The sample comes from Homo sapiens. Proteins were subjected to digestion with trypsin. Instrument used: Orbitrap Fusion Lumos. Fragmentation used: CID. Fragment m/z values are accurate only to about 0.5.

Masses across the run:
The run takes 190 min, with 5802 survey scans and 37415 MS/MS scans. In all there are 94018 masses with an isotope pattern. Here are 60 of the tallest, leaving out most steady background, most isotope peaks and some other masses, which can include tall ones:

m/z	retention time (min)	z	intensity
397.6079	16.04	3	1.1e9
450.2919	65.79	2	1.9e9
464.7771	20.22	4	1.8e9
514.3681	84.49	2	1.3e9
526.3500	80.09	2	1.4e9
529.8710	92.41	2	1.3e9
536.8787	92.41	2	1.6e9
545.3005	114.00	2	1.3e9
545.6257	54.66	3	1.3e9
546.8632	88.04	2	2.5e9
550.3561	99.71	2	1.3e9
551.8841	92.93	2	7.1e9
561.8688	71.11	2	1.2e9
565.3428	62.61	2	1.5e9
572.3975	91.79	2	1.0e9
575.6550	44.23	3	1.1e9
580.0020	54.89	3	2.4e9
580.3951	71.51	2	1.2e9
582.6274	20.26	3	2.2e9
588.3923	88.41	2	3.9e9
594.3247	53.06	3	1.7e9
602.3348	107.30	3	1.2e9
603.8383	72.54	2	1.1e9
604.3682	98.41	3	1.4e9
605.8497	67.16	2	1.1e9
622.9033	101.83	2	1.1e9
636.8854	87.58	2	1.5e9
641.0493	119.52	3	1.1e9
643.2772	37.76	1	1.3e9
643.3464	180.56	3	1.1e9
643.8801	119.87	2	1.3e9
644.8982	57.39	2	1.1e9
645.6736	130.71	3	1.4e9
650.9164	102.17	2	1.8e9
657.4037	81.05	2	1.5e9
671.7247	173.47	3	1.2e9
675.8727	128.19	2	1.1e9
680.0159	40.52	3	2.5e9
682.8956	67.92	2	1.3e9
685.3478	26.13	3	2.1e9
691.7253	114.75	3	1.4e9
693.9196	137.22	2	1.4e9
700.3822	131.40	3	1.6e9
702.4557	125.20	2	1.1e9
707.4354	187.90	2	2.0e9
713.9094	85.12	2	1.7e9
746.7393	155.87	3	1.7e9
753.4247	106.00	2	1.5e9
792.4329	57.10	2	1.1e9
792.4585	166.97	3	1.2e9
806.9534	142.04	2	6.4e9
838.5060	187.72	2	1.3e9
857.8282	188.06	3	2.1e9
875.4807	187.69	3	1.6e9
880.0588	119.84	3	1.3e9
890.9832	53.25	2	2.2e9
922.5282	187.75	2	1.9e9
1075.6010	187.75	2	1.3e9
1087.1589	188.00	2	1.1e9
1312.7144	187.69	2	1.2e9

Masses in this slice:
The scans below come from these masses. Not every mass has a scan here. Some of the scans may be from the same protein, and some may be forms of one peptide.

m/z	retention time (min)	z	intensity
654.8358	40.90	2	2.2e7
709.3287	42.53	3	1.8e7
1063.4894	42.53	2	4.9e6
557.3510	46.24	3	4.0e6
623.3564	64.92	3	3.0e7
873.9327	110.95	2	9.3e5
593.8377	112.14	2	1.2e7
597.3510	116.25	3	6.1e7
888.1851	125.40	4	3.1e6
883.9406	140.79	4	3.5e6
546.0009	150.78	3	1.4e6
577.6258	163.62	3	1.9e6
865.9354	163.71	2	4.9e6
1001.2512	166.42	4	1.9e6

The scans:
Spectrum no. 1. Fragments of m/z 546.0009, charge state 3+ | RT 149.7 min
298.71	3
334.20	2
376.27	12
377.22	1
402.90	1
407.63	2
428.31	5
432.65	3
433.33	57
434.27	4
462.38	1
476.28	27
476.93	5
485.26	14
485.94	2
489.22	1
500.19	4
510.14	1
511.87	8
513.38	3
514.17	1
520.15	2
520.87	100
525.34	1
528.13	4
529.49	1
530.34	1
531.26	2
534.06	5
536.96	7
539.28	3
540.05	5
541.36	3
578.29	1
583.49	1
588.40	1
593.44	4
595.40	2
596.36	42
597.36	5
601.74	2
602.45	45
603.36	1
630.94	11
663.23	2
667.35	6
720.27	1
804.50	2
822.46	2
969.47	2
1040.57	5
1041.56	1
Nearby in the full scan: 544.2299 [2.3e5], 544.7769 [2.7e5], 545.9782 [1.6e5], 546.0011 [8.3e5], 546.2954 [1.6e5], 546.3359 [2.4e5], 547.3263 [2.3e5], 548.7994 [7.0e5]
Ions assigned: {"y3++": 298.71, "y4++": 334.20, "y1": 376.27, "y1 isotope": 377.22, "b2": 428.31, "y2": 433.33, "y2 isotope": 434.27, "b7-H2O++": 476.28, "b7++": 485.26, "b8-H2O++": 511.87, "a3": 513.38, "b8++": 520.87, "b3": 541.36, "b9-H2O++": 593.44, "y3": 596.36, "y3 isotope": 597.36, "b9++": 602.45, "b10++": 630.94, "y4": 667.35, "b6-H2O": 804.50, "b6": 822.46, "b8": 1040.57, "b8 isotope": 1041.56}
Match: (tmt)-VVIPPSFAYGK(tmt)
Estimated probability: 99%
Source protein: Peptidyl-prolyl cis-trans isomerase FKBP7 (FKBP7, Q9Y680)

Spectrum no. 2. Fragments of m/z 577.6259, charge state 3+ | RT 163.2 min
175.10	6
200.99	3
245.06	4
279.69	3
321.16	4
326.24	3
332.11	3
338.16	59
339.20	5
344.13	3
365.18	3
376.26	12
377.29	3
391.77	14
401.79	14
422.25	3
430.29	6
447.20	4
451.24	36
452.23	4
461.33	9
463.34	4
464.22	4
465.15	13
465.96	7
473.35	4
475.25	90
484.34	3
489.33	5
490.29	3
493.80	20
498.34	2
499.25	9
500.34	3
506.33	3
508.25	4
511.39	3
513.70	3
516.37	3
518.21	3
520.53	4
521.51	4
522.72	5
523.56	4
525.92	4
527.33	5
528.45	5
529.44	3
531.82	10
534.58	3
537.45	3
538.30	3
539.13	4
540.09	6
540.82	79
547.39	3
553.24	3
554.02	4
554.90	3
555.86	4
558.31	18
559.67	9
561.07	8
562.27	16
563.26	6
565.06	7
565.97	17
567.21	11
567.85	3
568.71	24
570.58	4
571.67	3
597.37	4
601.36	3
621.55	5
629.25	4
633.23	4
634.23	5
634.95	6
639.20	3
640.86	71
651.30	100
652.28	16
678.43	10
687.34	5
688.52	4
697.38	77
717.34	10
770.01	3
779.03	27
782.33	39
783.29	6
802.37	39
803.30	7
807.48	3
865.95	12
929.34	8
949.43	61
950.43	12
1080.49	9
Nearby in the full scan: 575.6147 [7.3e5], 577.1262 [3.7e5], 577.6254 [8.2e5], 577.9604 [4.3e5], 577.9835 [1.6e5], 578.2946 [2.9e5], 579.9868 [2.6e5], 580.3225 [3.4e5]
Ions assigned: {"y1": 175.10, "y2-NH3": 321.16, "y2": 338.16, "y6++": 391.77, "b5++": 401.79, "b2": 430.29, "y3": 451.24, "y3 isotope": 452.23, "y7++": 465.15, "b6++": 475.25, "y8++": 522.72, "b7-H2O++": 531.82, "b7++": 540.82, "b3": 558.31, "y4-H2O": 562.27, "b9++": 640.86, "y5": 651.30, "y5 isotope": 652.28, "b4": 687.34, "b10++": 697.38, "b11++": 779.03, "y6": 782.33, "y6 isotope": 783.29, "b5": 802.37, "b5 isotope": 803.30, "y7": 929.34, "b6": 949.43, "b6 isotope": 950.43, "b7": 1080.49}
Match: (tmt)-SIQEDFMAELYR
Estimated probability: 99%
Source protein: ATP-dependent DNA helicase DDX11 (DDX11, Q96FC9) (or a close relative)

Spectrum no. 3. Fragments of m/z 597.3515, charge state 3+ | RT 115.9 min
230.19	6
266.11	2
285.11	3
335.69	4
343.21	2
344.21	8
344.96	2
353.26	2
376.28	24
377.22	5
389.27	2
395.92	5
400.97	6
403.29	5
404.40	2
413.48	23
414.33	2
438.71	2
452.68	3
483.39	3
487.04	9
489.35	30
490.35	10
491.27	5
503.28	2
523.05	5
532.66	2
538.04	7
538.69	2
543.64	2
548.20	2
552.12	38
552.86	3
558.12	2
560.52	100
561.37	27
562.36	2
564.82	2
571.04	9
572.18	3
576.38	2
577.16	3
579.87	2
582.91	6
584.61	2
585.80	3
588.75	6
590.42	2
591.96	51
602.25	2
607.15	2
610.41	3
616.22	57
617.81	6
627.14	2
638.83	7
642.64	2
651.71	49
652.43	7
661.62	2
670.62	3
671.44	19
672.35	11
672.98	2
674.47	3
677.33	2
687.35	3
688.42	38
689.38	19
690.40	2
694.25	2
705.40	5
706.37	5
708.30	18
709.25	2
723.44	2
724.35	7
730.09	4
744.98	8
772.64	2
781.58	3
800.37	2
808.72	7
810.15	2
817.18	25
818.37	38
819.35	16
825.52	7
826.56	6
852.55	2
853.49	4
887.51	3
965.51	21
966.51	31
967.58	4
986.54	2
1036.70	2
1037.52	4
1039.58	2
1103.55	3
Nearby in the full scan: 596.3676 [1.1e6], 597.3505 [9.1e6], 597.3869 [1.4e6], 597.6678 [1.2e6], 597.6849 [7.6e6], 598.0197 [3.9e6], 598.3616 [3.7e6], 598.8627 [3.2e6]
Ions assigned: {"b1": 344.21, "y1": 376.28, "y1 isotope": 377.22, "y5++": 413.48, "y6++": 487.04, "y2": 489.35, "y2 isotope": 490.35, "b7++": 552.12, "y3": 560.52, "y3 isotope": 561.37, "a3": 576.38, "b8++": 616.22, "b9++": 651.71, "y4-NH3": 671.44, "b4-H2O": 687.35, "y4": 688.42, "y4 isotope": 689.38, "b4": 705.40, "b10++": 708.30, "b5": 818.37, "b5 isotope": 819.35, "y5": 825.52, "b6": 965.51}
Match: (tmt)-NPYTIFHQALK(tmt)
Estimated probability: 99%
Source protein: Small ribosomal subunit protein uS7m (MRPS7, Q9Y2R9)

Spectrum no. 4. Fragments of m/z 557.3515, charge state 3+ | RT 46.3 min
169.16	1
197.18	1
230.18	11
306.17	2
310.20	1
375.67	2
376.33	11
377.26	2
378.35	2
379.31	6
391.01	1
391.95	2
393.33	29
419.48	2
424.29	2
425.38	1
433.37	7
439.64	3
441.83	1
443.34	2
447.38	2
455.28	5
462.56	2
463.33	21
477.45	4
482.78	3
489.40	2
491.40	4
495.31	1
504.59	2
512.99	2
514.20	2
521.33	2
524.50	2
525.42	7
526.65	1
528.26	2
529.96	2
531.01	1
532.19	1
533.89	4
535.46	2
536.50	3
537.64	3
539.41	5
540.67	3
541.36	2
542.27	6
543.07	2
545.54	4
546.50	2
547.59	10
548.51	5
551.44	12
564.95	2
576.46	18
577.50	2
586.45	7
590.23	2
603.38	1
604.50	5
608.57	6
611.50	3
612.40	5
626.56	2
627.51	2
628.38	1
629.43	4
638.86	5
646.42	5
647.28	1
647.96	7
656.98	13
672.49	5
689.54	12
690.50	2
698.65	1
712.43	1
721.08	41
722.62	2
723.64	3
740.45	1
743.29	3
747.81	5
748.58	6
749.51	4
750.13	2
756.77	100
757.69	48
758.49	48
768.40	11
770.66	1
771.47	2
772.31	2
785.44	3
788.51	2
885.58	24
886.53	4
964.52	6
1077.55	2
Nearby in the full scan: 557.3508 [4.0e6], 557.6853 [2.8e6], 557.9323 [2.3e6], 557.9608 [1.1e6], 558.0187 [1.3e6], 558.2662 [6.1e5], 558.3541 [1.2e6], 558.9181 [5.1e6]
Ions assigned: {"y1": 376.33, "y1 isotope": 377.26, "b5++": 393.33, "b2": 455.28, "y2": 463.33, "b7++": 491.40, "b3": 542.27, "b8++": 547.59, "prec-H2O+++": 551.44, "y3": 576.46, "y3 isotope": 577.50, "b9++": 604.50, "y9++": 608.57, "b4-NH3": 612.40, "b4": 629.43, "b10++": 647.96, "y4": 689.54, "y4 isotope": 690.50, "b5-NH3": 768.40, "b5": 785.44, "y5": 788.51, "y6": 885.58, "y6 isotope": 886.53, "b7-NH3": 964.52}
Match: (tmt)-PQSSRPVLLSK(tmt)
Estimated probability: 99%
Source protein: WD repeat and FYVE domain-containing protein 1 (WDFY1, Q8IWB7)

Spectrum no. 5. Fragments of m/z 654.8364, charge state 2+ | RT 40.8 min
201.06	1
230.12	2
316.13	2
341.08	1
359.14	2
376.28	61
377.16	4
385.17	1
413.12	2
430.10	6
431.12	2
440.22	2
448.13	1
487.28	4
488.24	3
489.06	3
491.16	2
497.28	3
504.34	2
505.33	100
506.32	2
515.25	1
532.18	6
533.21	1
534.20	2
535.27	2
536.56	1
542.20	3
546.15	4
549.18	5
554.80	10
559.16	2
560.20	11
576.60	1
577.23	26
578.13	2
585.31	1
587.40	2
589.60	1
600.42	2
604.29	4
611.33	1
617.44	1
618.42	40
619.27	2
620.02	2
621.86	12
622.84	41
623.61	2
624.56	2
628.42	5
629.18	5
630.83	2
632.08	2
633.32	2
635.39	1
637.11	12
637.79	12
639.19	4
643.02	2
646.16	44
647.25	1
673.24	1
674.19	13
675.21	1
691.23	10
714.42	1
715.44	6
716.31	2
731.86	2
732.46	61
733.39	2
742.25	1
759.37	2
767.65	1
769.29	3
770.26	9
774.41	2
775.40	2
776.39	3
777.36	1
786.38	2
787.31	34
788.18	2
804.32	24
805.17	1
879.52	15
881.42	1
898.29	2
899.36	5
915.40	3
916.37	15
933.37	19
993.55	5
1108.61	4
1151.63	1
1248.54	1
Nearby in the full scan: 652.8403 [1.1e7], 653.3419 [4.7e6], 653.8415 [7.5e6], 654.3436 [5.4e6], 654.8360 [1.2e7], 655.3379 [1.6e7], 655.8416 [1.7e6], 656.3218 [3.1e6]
Ions assigned: {"b3": 316.13, "y1": 376.28, "y1 isotope": 377.16, "b4": 430.10, "b4 isotope": 431.12, "y2-H2O": 487.28, "y6++": 497.28, "y2": 505.33, "y2 isotope": 506.32, "y7++": 554.80, "b5-H2O": 559.16, "b5-NH3": 560.20, "b5": 577.23, "b5 isotope": 578.13, "y3-H2O": 600.42, "y3": 618.42, "prec-H2O++": 646.16, "b6-NH3": 674.19, "b6-NH3 isotope": 675.21, "b6": 691.23, "y4-NH3": 715.44, "y4-NH3 isotope": 716.31, "y4": 732.46, "y4 isotope": 733.39, "a7": 776.39, "b7-NH3": 787.31, "b7-NH3 isotope": 788.18, "b7": 804.32, "b7 isotope": 805.17, "y5": 879.52, "b8-H2O": 915.40, "b8-NH3": 916.37, "b8": 933.37, "y6": 993.55, "y7": 1108.61}
Match: AEDNFNLEK(tmt)
Estimated probability: 99%
Source protein: Protein polybromo-1 (PBRM1, Q86U86)

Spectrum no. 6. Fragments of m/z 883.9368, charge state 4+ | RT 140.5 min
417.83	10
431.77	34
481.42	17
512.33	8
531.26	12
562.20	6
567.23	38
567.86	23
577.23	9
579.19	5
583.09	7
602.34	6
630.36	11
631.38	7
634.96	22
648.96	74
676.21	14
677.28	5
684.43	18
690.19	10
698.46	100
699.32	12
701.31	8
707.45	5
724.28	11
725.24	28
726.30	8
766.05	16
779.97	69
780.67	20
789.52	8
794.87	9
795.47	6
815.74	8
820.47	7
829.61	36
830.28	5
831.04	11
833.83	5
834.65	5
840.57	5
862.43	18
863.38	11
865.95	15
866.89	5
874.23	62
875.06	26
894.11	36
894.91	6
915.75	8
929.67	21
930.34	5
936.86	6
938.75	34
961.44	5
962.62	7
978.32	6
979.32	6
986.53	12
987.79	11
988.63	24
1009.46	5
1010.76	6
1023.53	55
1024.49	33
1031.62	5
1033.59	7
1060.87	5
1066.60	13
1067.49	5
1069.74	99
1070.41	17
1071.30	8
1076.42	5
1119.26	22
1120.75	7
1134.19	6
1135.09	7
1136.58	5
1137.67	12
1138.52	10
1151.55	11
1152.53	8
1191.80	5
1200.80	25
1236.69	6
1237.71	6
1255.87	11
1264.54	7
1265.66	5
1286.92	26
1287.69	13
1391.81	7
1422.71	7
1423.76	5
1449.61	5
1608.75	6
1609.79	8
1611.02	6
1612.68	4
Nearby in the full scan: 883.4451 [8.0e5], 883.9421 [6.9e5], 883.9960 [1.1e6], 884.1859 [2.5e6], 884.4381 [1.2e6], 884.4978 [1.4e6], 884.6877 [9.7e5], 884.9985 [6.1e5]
Ions assigned: {"b5++": 431.77, "b6++": 481.42, "y8++": 512.33, "b3": 562.20, "b8++": 567.23, "y4": 577.23, "b9++": 648.96, "y5": 676.21, "y5 isotope": 677.28, "y11++": 690.19, "b10++": 698.46, "b4": 725.24, "b4 isotope": 726.30, "b11++": 779.97, "y6": 789.52, "b12++": 829.61, "b5": 862.43, "b5 isotope": 863.38, "y15++": 874.23, "b13++": 894.11, "y16-H2O++": 929.67, "y16++": 938.75, "b6": 961.44, "b24+++": 986.53, "y8": 1023.53, "y8 isotope": 1024.49, "y18++": 1069.74, "y19++": 1119.26, "b18++": 1135.09, "y9": 1151.55, "y9 isotope": 1152.53, "y20++": 1200.80, "b20++": 1255.87, "y10": 1264.54, "y10 isotope": 1265.66, "y22++": 1286.92, "y12": 1449.61}
Match: (tmt)-NSMYHVGDYVYVEPAEANLQPHIVC(cam)IER
Estimated probability: 99%
Source protein: Protein polybromo-1 (PBRM1, Q86U86)

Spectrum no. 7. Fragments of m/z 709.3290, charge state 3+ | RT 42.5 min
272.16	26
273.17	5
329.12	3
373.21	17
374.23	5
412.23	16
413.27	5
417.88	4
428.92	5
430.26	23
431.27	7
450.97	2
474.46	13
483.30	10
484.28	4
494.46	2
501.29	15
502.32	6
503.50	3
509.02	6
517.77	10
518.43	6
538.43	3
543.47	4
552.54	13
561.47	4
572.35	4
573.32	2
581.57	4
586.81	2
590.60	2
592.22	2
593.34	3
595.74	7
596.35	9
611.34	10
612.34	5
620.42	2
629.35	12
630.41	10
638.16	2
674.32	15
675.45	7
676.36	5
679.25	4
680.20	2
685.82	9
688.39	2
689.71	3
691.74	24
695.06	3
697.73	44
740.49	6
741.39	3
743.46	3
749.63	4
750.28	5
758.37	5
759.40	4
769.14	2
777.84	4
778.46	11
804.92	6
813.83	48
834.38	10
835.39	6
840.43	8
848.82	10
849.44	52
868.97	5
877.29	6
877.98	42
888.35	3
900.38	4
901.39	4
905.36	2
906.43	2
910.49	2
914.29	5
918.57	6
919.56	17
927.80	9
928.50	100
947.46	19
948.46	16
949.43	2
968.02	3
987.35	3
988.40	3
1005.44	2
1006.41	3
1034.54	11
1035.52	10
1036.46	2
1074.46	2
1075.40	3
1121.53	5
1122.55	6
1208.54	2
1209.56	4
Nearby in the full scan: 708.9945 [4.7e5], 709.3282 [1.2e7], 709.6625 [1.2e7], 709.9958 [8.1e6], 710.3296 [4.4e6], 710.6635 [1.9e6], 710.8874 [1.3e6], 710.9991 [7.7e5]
Ions assigned: {"y2": 272.16, "y3": 373.21, "y3 isotope": 374.23, "y4-H2O": 412.23, "y4": 430.26, "y4 isotope": 431.27, "y5-H2O": 483.30, "y5": 501.29, "y5 isotope": 502.32, "b7++": 517.77, "y6": 572.35, "y6 isotope": 573.32, "y7-H2O": 611.34, "y7": 629.35, "b4": 674.32, "b4 isotope": 675.45, "y8": 758.37, "b13++": 813.83, "b5": 834.38, "b5 isotope": 835.39, "b14++": 848.82, "b16++": 927.80, "b6": 947.46, "y10": 1005.44, "b7": 1034.54, "b8": 1121.53, "b9": 1208.54}
Match: (tmt)-DESLC(cam)LSSSC(cam)EGAAGTPR
Estimated probability: 99%
Source protein: ATP-dependent DNA helicase DDX11 (DDX11, Q96FC9) (or a close relative)

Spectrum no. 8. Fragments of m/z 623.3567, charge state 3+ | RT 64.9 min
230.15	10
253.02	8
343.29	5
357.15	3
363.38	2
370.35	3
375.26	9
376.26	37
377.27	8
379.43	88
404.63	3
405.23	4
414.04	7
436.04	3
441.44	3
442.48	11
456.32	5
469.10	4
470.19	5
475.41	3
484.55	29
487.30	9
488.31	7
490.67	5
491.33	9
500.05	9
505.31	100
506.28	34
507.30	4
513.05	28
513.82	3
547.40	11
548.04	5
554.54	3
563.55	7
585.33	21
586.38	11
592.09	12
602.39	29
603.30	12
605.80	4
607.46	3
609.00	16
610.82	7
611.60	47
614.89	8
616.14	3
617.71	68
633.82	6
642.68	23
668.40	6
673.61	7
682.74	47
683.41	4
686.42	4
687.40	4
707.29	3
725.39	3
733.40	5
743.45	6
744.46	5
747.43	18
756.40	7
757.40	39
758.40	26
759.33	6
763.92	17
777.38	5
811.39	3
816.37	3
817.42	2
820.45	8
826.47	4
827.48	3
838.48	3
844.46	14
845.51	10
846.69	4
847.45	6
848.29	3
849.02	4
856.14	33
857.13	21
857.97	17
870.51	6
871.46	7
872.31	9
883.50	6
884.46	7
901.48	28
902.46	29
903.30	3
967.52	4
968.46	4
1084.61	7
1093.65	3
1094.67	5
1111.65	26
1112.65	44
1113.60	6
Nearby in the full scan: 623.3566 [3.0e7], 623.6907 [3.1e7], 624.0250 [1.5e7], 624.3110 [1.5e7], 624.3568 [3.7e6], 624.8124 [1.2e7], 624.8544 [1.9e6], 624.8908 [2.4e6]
Ions assigned: {"b1": 343.29, "y1": 376.26, "y1 isotope": 377.27, "y4++": 379.43, "b7-H2O++": 442.48, "b2": 456.32, "y6++": 484.55, "y2-H2O": 487.30, "b8++": 500.05, "y2": 505.31, "y2 isotope": 506.28, "y7++": 513.05, "b9-H2O++": 547.40, "b3": 585.33, "y9++": 592.09, "y3-H2O": 602.39, "prec-H2O+++": 617.71, "y10++": 642.68, "b4-H2O": 668.40, "b11++": 682.74, "b4": 686.42, "b5-H2O": 725.39, "b5": 743.45, "y4": 757.40, "b6-H2O": 826.47, "b6": 844.46, "b6 isotope": 845.51, "y5": 870.51, "b7-H2O": 883.50, "b7": 901.48, "y6": 967.52, "b9-H2O": 1093.65, "b9": 1111.65}
Match: (tmt)-LLETGTGPLHDEK(tmt)
Estimated probability: 99%
Source protein: ATP-dependent DNA helicase DDX11 (DDX11, Q96FC9) (or a close relative)

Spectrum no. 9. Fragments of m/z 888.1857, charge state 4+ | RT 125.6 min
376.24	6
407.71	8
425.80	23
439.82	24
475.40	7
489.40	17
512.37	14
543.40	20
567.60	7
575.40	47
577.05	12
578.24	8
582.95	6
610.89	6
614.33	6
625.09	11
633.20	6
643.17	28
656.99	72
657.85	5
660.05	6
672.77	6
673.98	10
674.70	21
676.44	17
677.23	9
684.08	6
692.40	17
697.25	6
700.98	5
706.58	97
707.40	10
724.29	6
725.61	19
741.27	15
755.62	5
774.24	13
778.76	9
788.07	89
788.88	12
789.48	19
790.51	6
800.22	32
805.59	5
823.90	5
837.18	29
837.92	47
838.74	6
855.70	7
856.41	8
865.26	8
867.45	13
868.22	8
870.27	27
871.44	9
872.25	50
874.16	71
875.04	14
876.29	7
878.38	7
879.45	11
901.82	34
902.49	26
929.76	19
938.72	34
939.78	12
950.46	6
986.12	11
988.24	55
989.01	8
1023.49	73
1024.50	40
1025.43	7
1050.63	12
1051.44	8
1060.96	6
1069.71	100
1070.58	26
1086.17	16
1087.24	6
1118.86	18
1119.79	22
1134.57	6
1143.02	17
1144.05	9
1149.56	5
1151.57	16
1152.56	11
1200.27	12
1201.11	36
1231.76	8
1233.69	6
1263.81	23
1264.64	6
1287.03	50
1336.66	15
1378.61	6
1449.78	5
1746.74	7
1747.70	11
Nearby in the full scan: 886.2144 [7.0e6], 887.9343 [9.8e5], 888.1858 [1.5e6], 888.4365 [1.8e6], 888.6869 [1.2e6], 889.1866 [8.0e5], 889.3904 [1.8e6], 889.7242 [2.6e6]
Ions assigned: {"b5++": 439.82, "b6++": 489.40, "y8++": 512.37, "b8++": 575.40, "b9++": 656.99, "y5": 676.44, "b10++": 706.58, "b4-NH3": 724.29, "y12++": 725.61, "b4": 741.27, "b11++": 788.07, "y6": 789.48, "y6 isotope": 790.51, "y15++": 874.16, "b5": 878.38, "b13++": 901.82, "y16++": 938.72, "b14++": 950.46, "b15++": 986.12, "y17++": 988.24, "y8": 1023.49, "y8 isotope": 1024.50, "b16++": 1050.63, "y18++": 1069.71, "b17++": 1086.17, "b18++": 1143.02, "b8": 1149.56, "y9": 1151.57, "y9 isotope": 1152.56, "b20++": 1263.81, "y22++": 1287.03, "y23++": 1336.66, "y11": 1378.61, "y12": 1449.78, "y15": 1746.74}
Match: (tmt)-NSM(ox)YHVGDYVYVEPAEANLQPHIVC(cam)IER at M+1
Estimated probability: 99%
Source protein: Protein polybromo-1 (PBRM1, Q86U86)

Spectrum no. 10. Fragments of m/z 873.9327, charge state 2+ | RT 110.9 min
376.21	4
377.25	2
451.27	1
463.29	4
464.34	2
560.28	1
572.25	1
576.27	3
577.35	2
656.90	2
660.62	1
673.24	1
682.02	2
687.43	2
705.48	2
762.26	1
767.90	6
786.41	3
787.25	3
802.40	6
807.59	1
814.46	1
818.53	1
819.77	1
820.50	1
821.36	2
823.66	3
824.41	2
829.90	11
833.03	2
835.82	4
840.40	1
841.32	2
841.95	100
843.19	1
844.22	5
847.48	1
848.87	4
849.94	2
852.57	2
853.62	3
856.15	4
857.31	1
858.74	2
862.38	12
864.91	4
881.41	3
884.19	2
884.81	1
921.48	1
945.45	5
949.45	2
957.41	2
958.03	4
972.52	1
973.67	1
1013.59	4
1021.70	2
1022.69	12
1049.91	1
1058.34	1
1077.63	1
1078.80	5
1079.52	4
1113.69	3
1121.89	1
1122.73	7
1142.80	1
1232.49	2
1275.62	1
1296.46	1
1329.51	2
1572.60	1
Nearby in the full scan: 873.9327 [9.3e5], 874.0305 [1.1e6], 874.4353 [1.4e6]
Ions assigned: {"b5": 802.40, "prec-H2O++": 864.91, "y7": 945.45, "b7-NH3": 1079.52}
Match: (tmt)-SIQEDFM(ox)AELYR
Estimated probability: 50%
Could also be: another sequence or form (50%)
Source protein: ATP-dependent DNA helicase DDX11 (DDX11, Q96FC9) (or a close relative), if the peptide is right

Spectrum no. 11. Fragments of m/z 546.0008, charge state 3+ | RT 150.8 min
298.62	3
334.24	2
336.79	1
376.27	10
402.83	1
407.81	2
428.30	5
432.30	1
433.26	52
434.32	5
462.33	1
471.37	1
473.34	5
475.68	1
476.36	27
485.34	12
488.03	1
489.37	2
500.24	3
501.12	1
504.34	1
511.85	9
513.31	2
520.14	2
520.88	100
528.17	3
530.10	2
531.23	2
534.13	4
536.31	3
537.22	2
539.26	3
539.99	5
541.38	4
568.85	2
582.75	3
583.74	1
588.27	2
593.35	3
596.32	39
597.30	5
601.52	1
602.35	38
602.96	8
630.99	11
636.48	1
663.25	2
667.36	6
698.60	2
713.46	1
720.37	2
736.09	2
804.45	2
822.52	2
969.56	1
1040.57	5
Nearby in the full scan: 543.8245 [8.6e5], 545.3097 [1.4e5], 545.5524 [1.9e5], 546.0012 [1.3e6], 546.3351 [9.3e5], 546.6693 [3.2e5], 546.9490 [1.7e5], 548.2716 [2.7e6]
Same precursor as scan 1. Recurring here: that scan's b8++, b9++, b10++, y1, y2, y3, y3++ and y4.
Ions assigned: {"y3++": 298.62, "y1": 376.27, "y5++": 407.81, "b2": 428.30, "y2": 433.26, "y2 isotope": 434.32, "b7-H2O++": 476.36, "b7++": 485.34, "y7++": 500.24, "b8-H2O++": 511.85, "b8++": 520.88, "b3": 541.38, "b9-H2O++": 593.35, "y3": 596.32, "y3 isotope": 597.30, "b9++": 602.35, "b10++": 630.99, "y4": 667.36, "b6": 822.52, "b7": 969.56, "b8": 1040.57}
Match: (tmt)-VVIPPSFAYGK(tmt)
Estimated probability: 99%
Source protein: Peptidyl-prolyl cis-trans isomerase FKBP7 (FKBP7, Q9Y680)

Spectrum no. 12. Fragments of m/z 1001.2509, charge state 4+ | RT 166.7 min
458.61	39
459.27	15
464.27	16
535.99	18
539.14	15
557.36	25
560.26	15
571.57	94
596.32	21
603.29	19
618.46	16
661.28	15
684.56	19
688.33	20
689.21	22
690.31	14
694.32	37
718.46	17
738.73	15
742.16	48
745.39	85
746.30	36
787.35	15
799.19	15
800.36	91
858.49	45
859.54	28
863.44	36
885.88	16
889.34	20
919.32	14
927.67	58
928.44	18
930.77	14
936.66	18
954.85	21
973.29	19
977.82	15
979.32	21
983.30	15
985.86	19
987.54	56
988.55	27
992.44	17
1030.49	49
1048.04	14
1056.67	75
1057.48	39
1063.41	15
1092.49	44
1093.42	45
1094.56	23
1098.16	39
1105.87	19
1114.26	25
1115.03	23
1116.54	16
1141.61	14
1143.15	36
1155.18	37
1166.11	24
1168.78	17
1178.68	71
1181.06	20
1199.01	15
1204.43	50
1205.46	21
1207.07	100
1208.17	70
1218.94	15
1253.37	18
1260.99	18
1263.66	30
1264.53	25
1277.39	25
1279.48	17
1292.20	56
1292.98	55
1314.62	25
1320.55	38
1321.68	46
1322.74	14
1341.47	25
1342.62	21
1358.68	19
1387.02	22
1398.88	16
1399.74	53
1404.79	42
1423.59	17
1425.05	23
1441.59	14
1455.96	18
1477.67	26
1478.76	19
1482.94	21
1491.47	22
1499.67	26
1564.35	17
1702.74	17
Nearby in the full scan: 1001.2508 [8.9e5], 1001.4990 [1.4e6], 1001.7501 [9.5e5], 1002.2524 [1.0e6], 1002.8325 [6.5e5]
Ions assigned: {"y4": 464.27, "b6++": 535.99, "b7++": 571.57, "b9++": 684.56, "y6": 688.33, "b10++": 742.16, "y7": 745.39, "y7 isotope": 746.30, "b11++": 799.19, "y8": 858.49, "y8 isotope": 859.54, "b12++": 863.44, "b13++": 927.67, "b15++": 1056.67, "y10": 1092.49, "b16++": 1114.26, "b7": 1141.61, "b17++": 1178.68, "b18++": 1207.07, "y23++": 1260.99, "b19++": 1263.66, "b20++": 1292.20, "y12": 1320.55, "b23++": 1455.96, "b10": 1482.94, "b24++": 1499.67}
Match: (tmt)-ISEK(tmt)PGAPEDNQEEEDEGLGVDLSFIGSHAFAR
Estimated probability: 99%
Source protein: Ganglioside-induced differentiation-associated protein 2 (GDAP2, Q9NXN4)

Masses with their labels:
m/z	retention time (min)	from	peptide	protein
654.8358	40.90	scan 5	AEDNFNLEK(tmt)	PBRM1
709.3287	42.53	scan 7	(tmt)-DESLC(cam)LSSSC(cam)EGAAGTPR	DDX11 (or a close relative)
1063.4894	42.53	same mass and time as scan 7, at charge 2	(tmt)-DESLC(cam)LSSSC(cam)EGAAGTPR	DDX11 (or a close relative)
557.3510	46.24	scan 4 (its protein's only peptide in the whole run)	(tmt)-PQSSRPVLLSK(tmt)	WDFY1 (rests on one peptide)
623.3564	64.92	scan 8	(tmt)-LLETGTGPLHDEK(tmt)	DDX11 (or a close relative)
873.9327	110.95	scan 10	(tmt)-SIQEDFM(ox)AELYR (uncertain)	DDX11 (or a close relative), if the peptide is right
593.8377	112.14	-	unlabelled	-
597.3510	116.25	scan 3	(tmt)-NPYTIFHQALK(tmt)	MRPS7
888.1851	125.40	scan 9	(tmt)-NSM(ox)YHVGDYVYVEPAEANLQPHIVC(cam)IER at M+1	PBRM1
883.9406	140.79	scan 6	(tmt)-NSMYHVGDYVYVEPAEANLQPHIVC(cam)IER	PBRM1
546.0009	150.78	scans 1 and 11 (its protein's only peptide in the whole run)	(tmt)-VVIPPSFAYGK(tmt)	FKBP7 (rests on one peptide)
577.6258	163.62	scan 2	(tmt)-SIQEDFMAELYR	DDX11 (or a close relative)
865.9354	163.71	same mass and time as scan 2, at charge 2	(tmt)-SIQEDFMAELYR	DDX11 (or a close relative)
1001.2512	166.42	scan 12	(tmt)-ISEK(tmt)PGAPEDNQEEEDEGLGVDLSFIGSHAFAR	GDAP2

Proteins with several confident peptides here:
- Scans 2, 7 and 8: 3 peptides of ATP-dependent DNA helicase DDX11 (DDX11, Q96FC9). These scans cover residues 21-32 and 76-106 of its 970 residues. Each could also come from a close relative. Scan 10 may belong here too.
- Scans 5, 6 and 9: 2 peptides of Protein polybromo-1 (PBRM1, Q86U86). These scans cover residues 955-982 and 1121-1129 of its 1689 residues.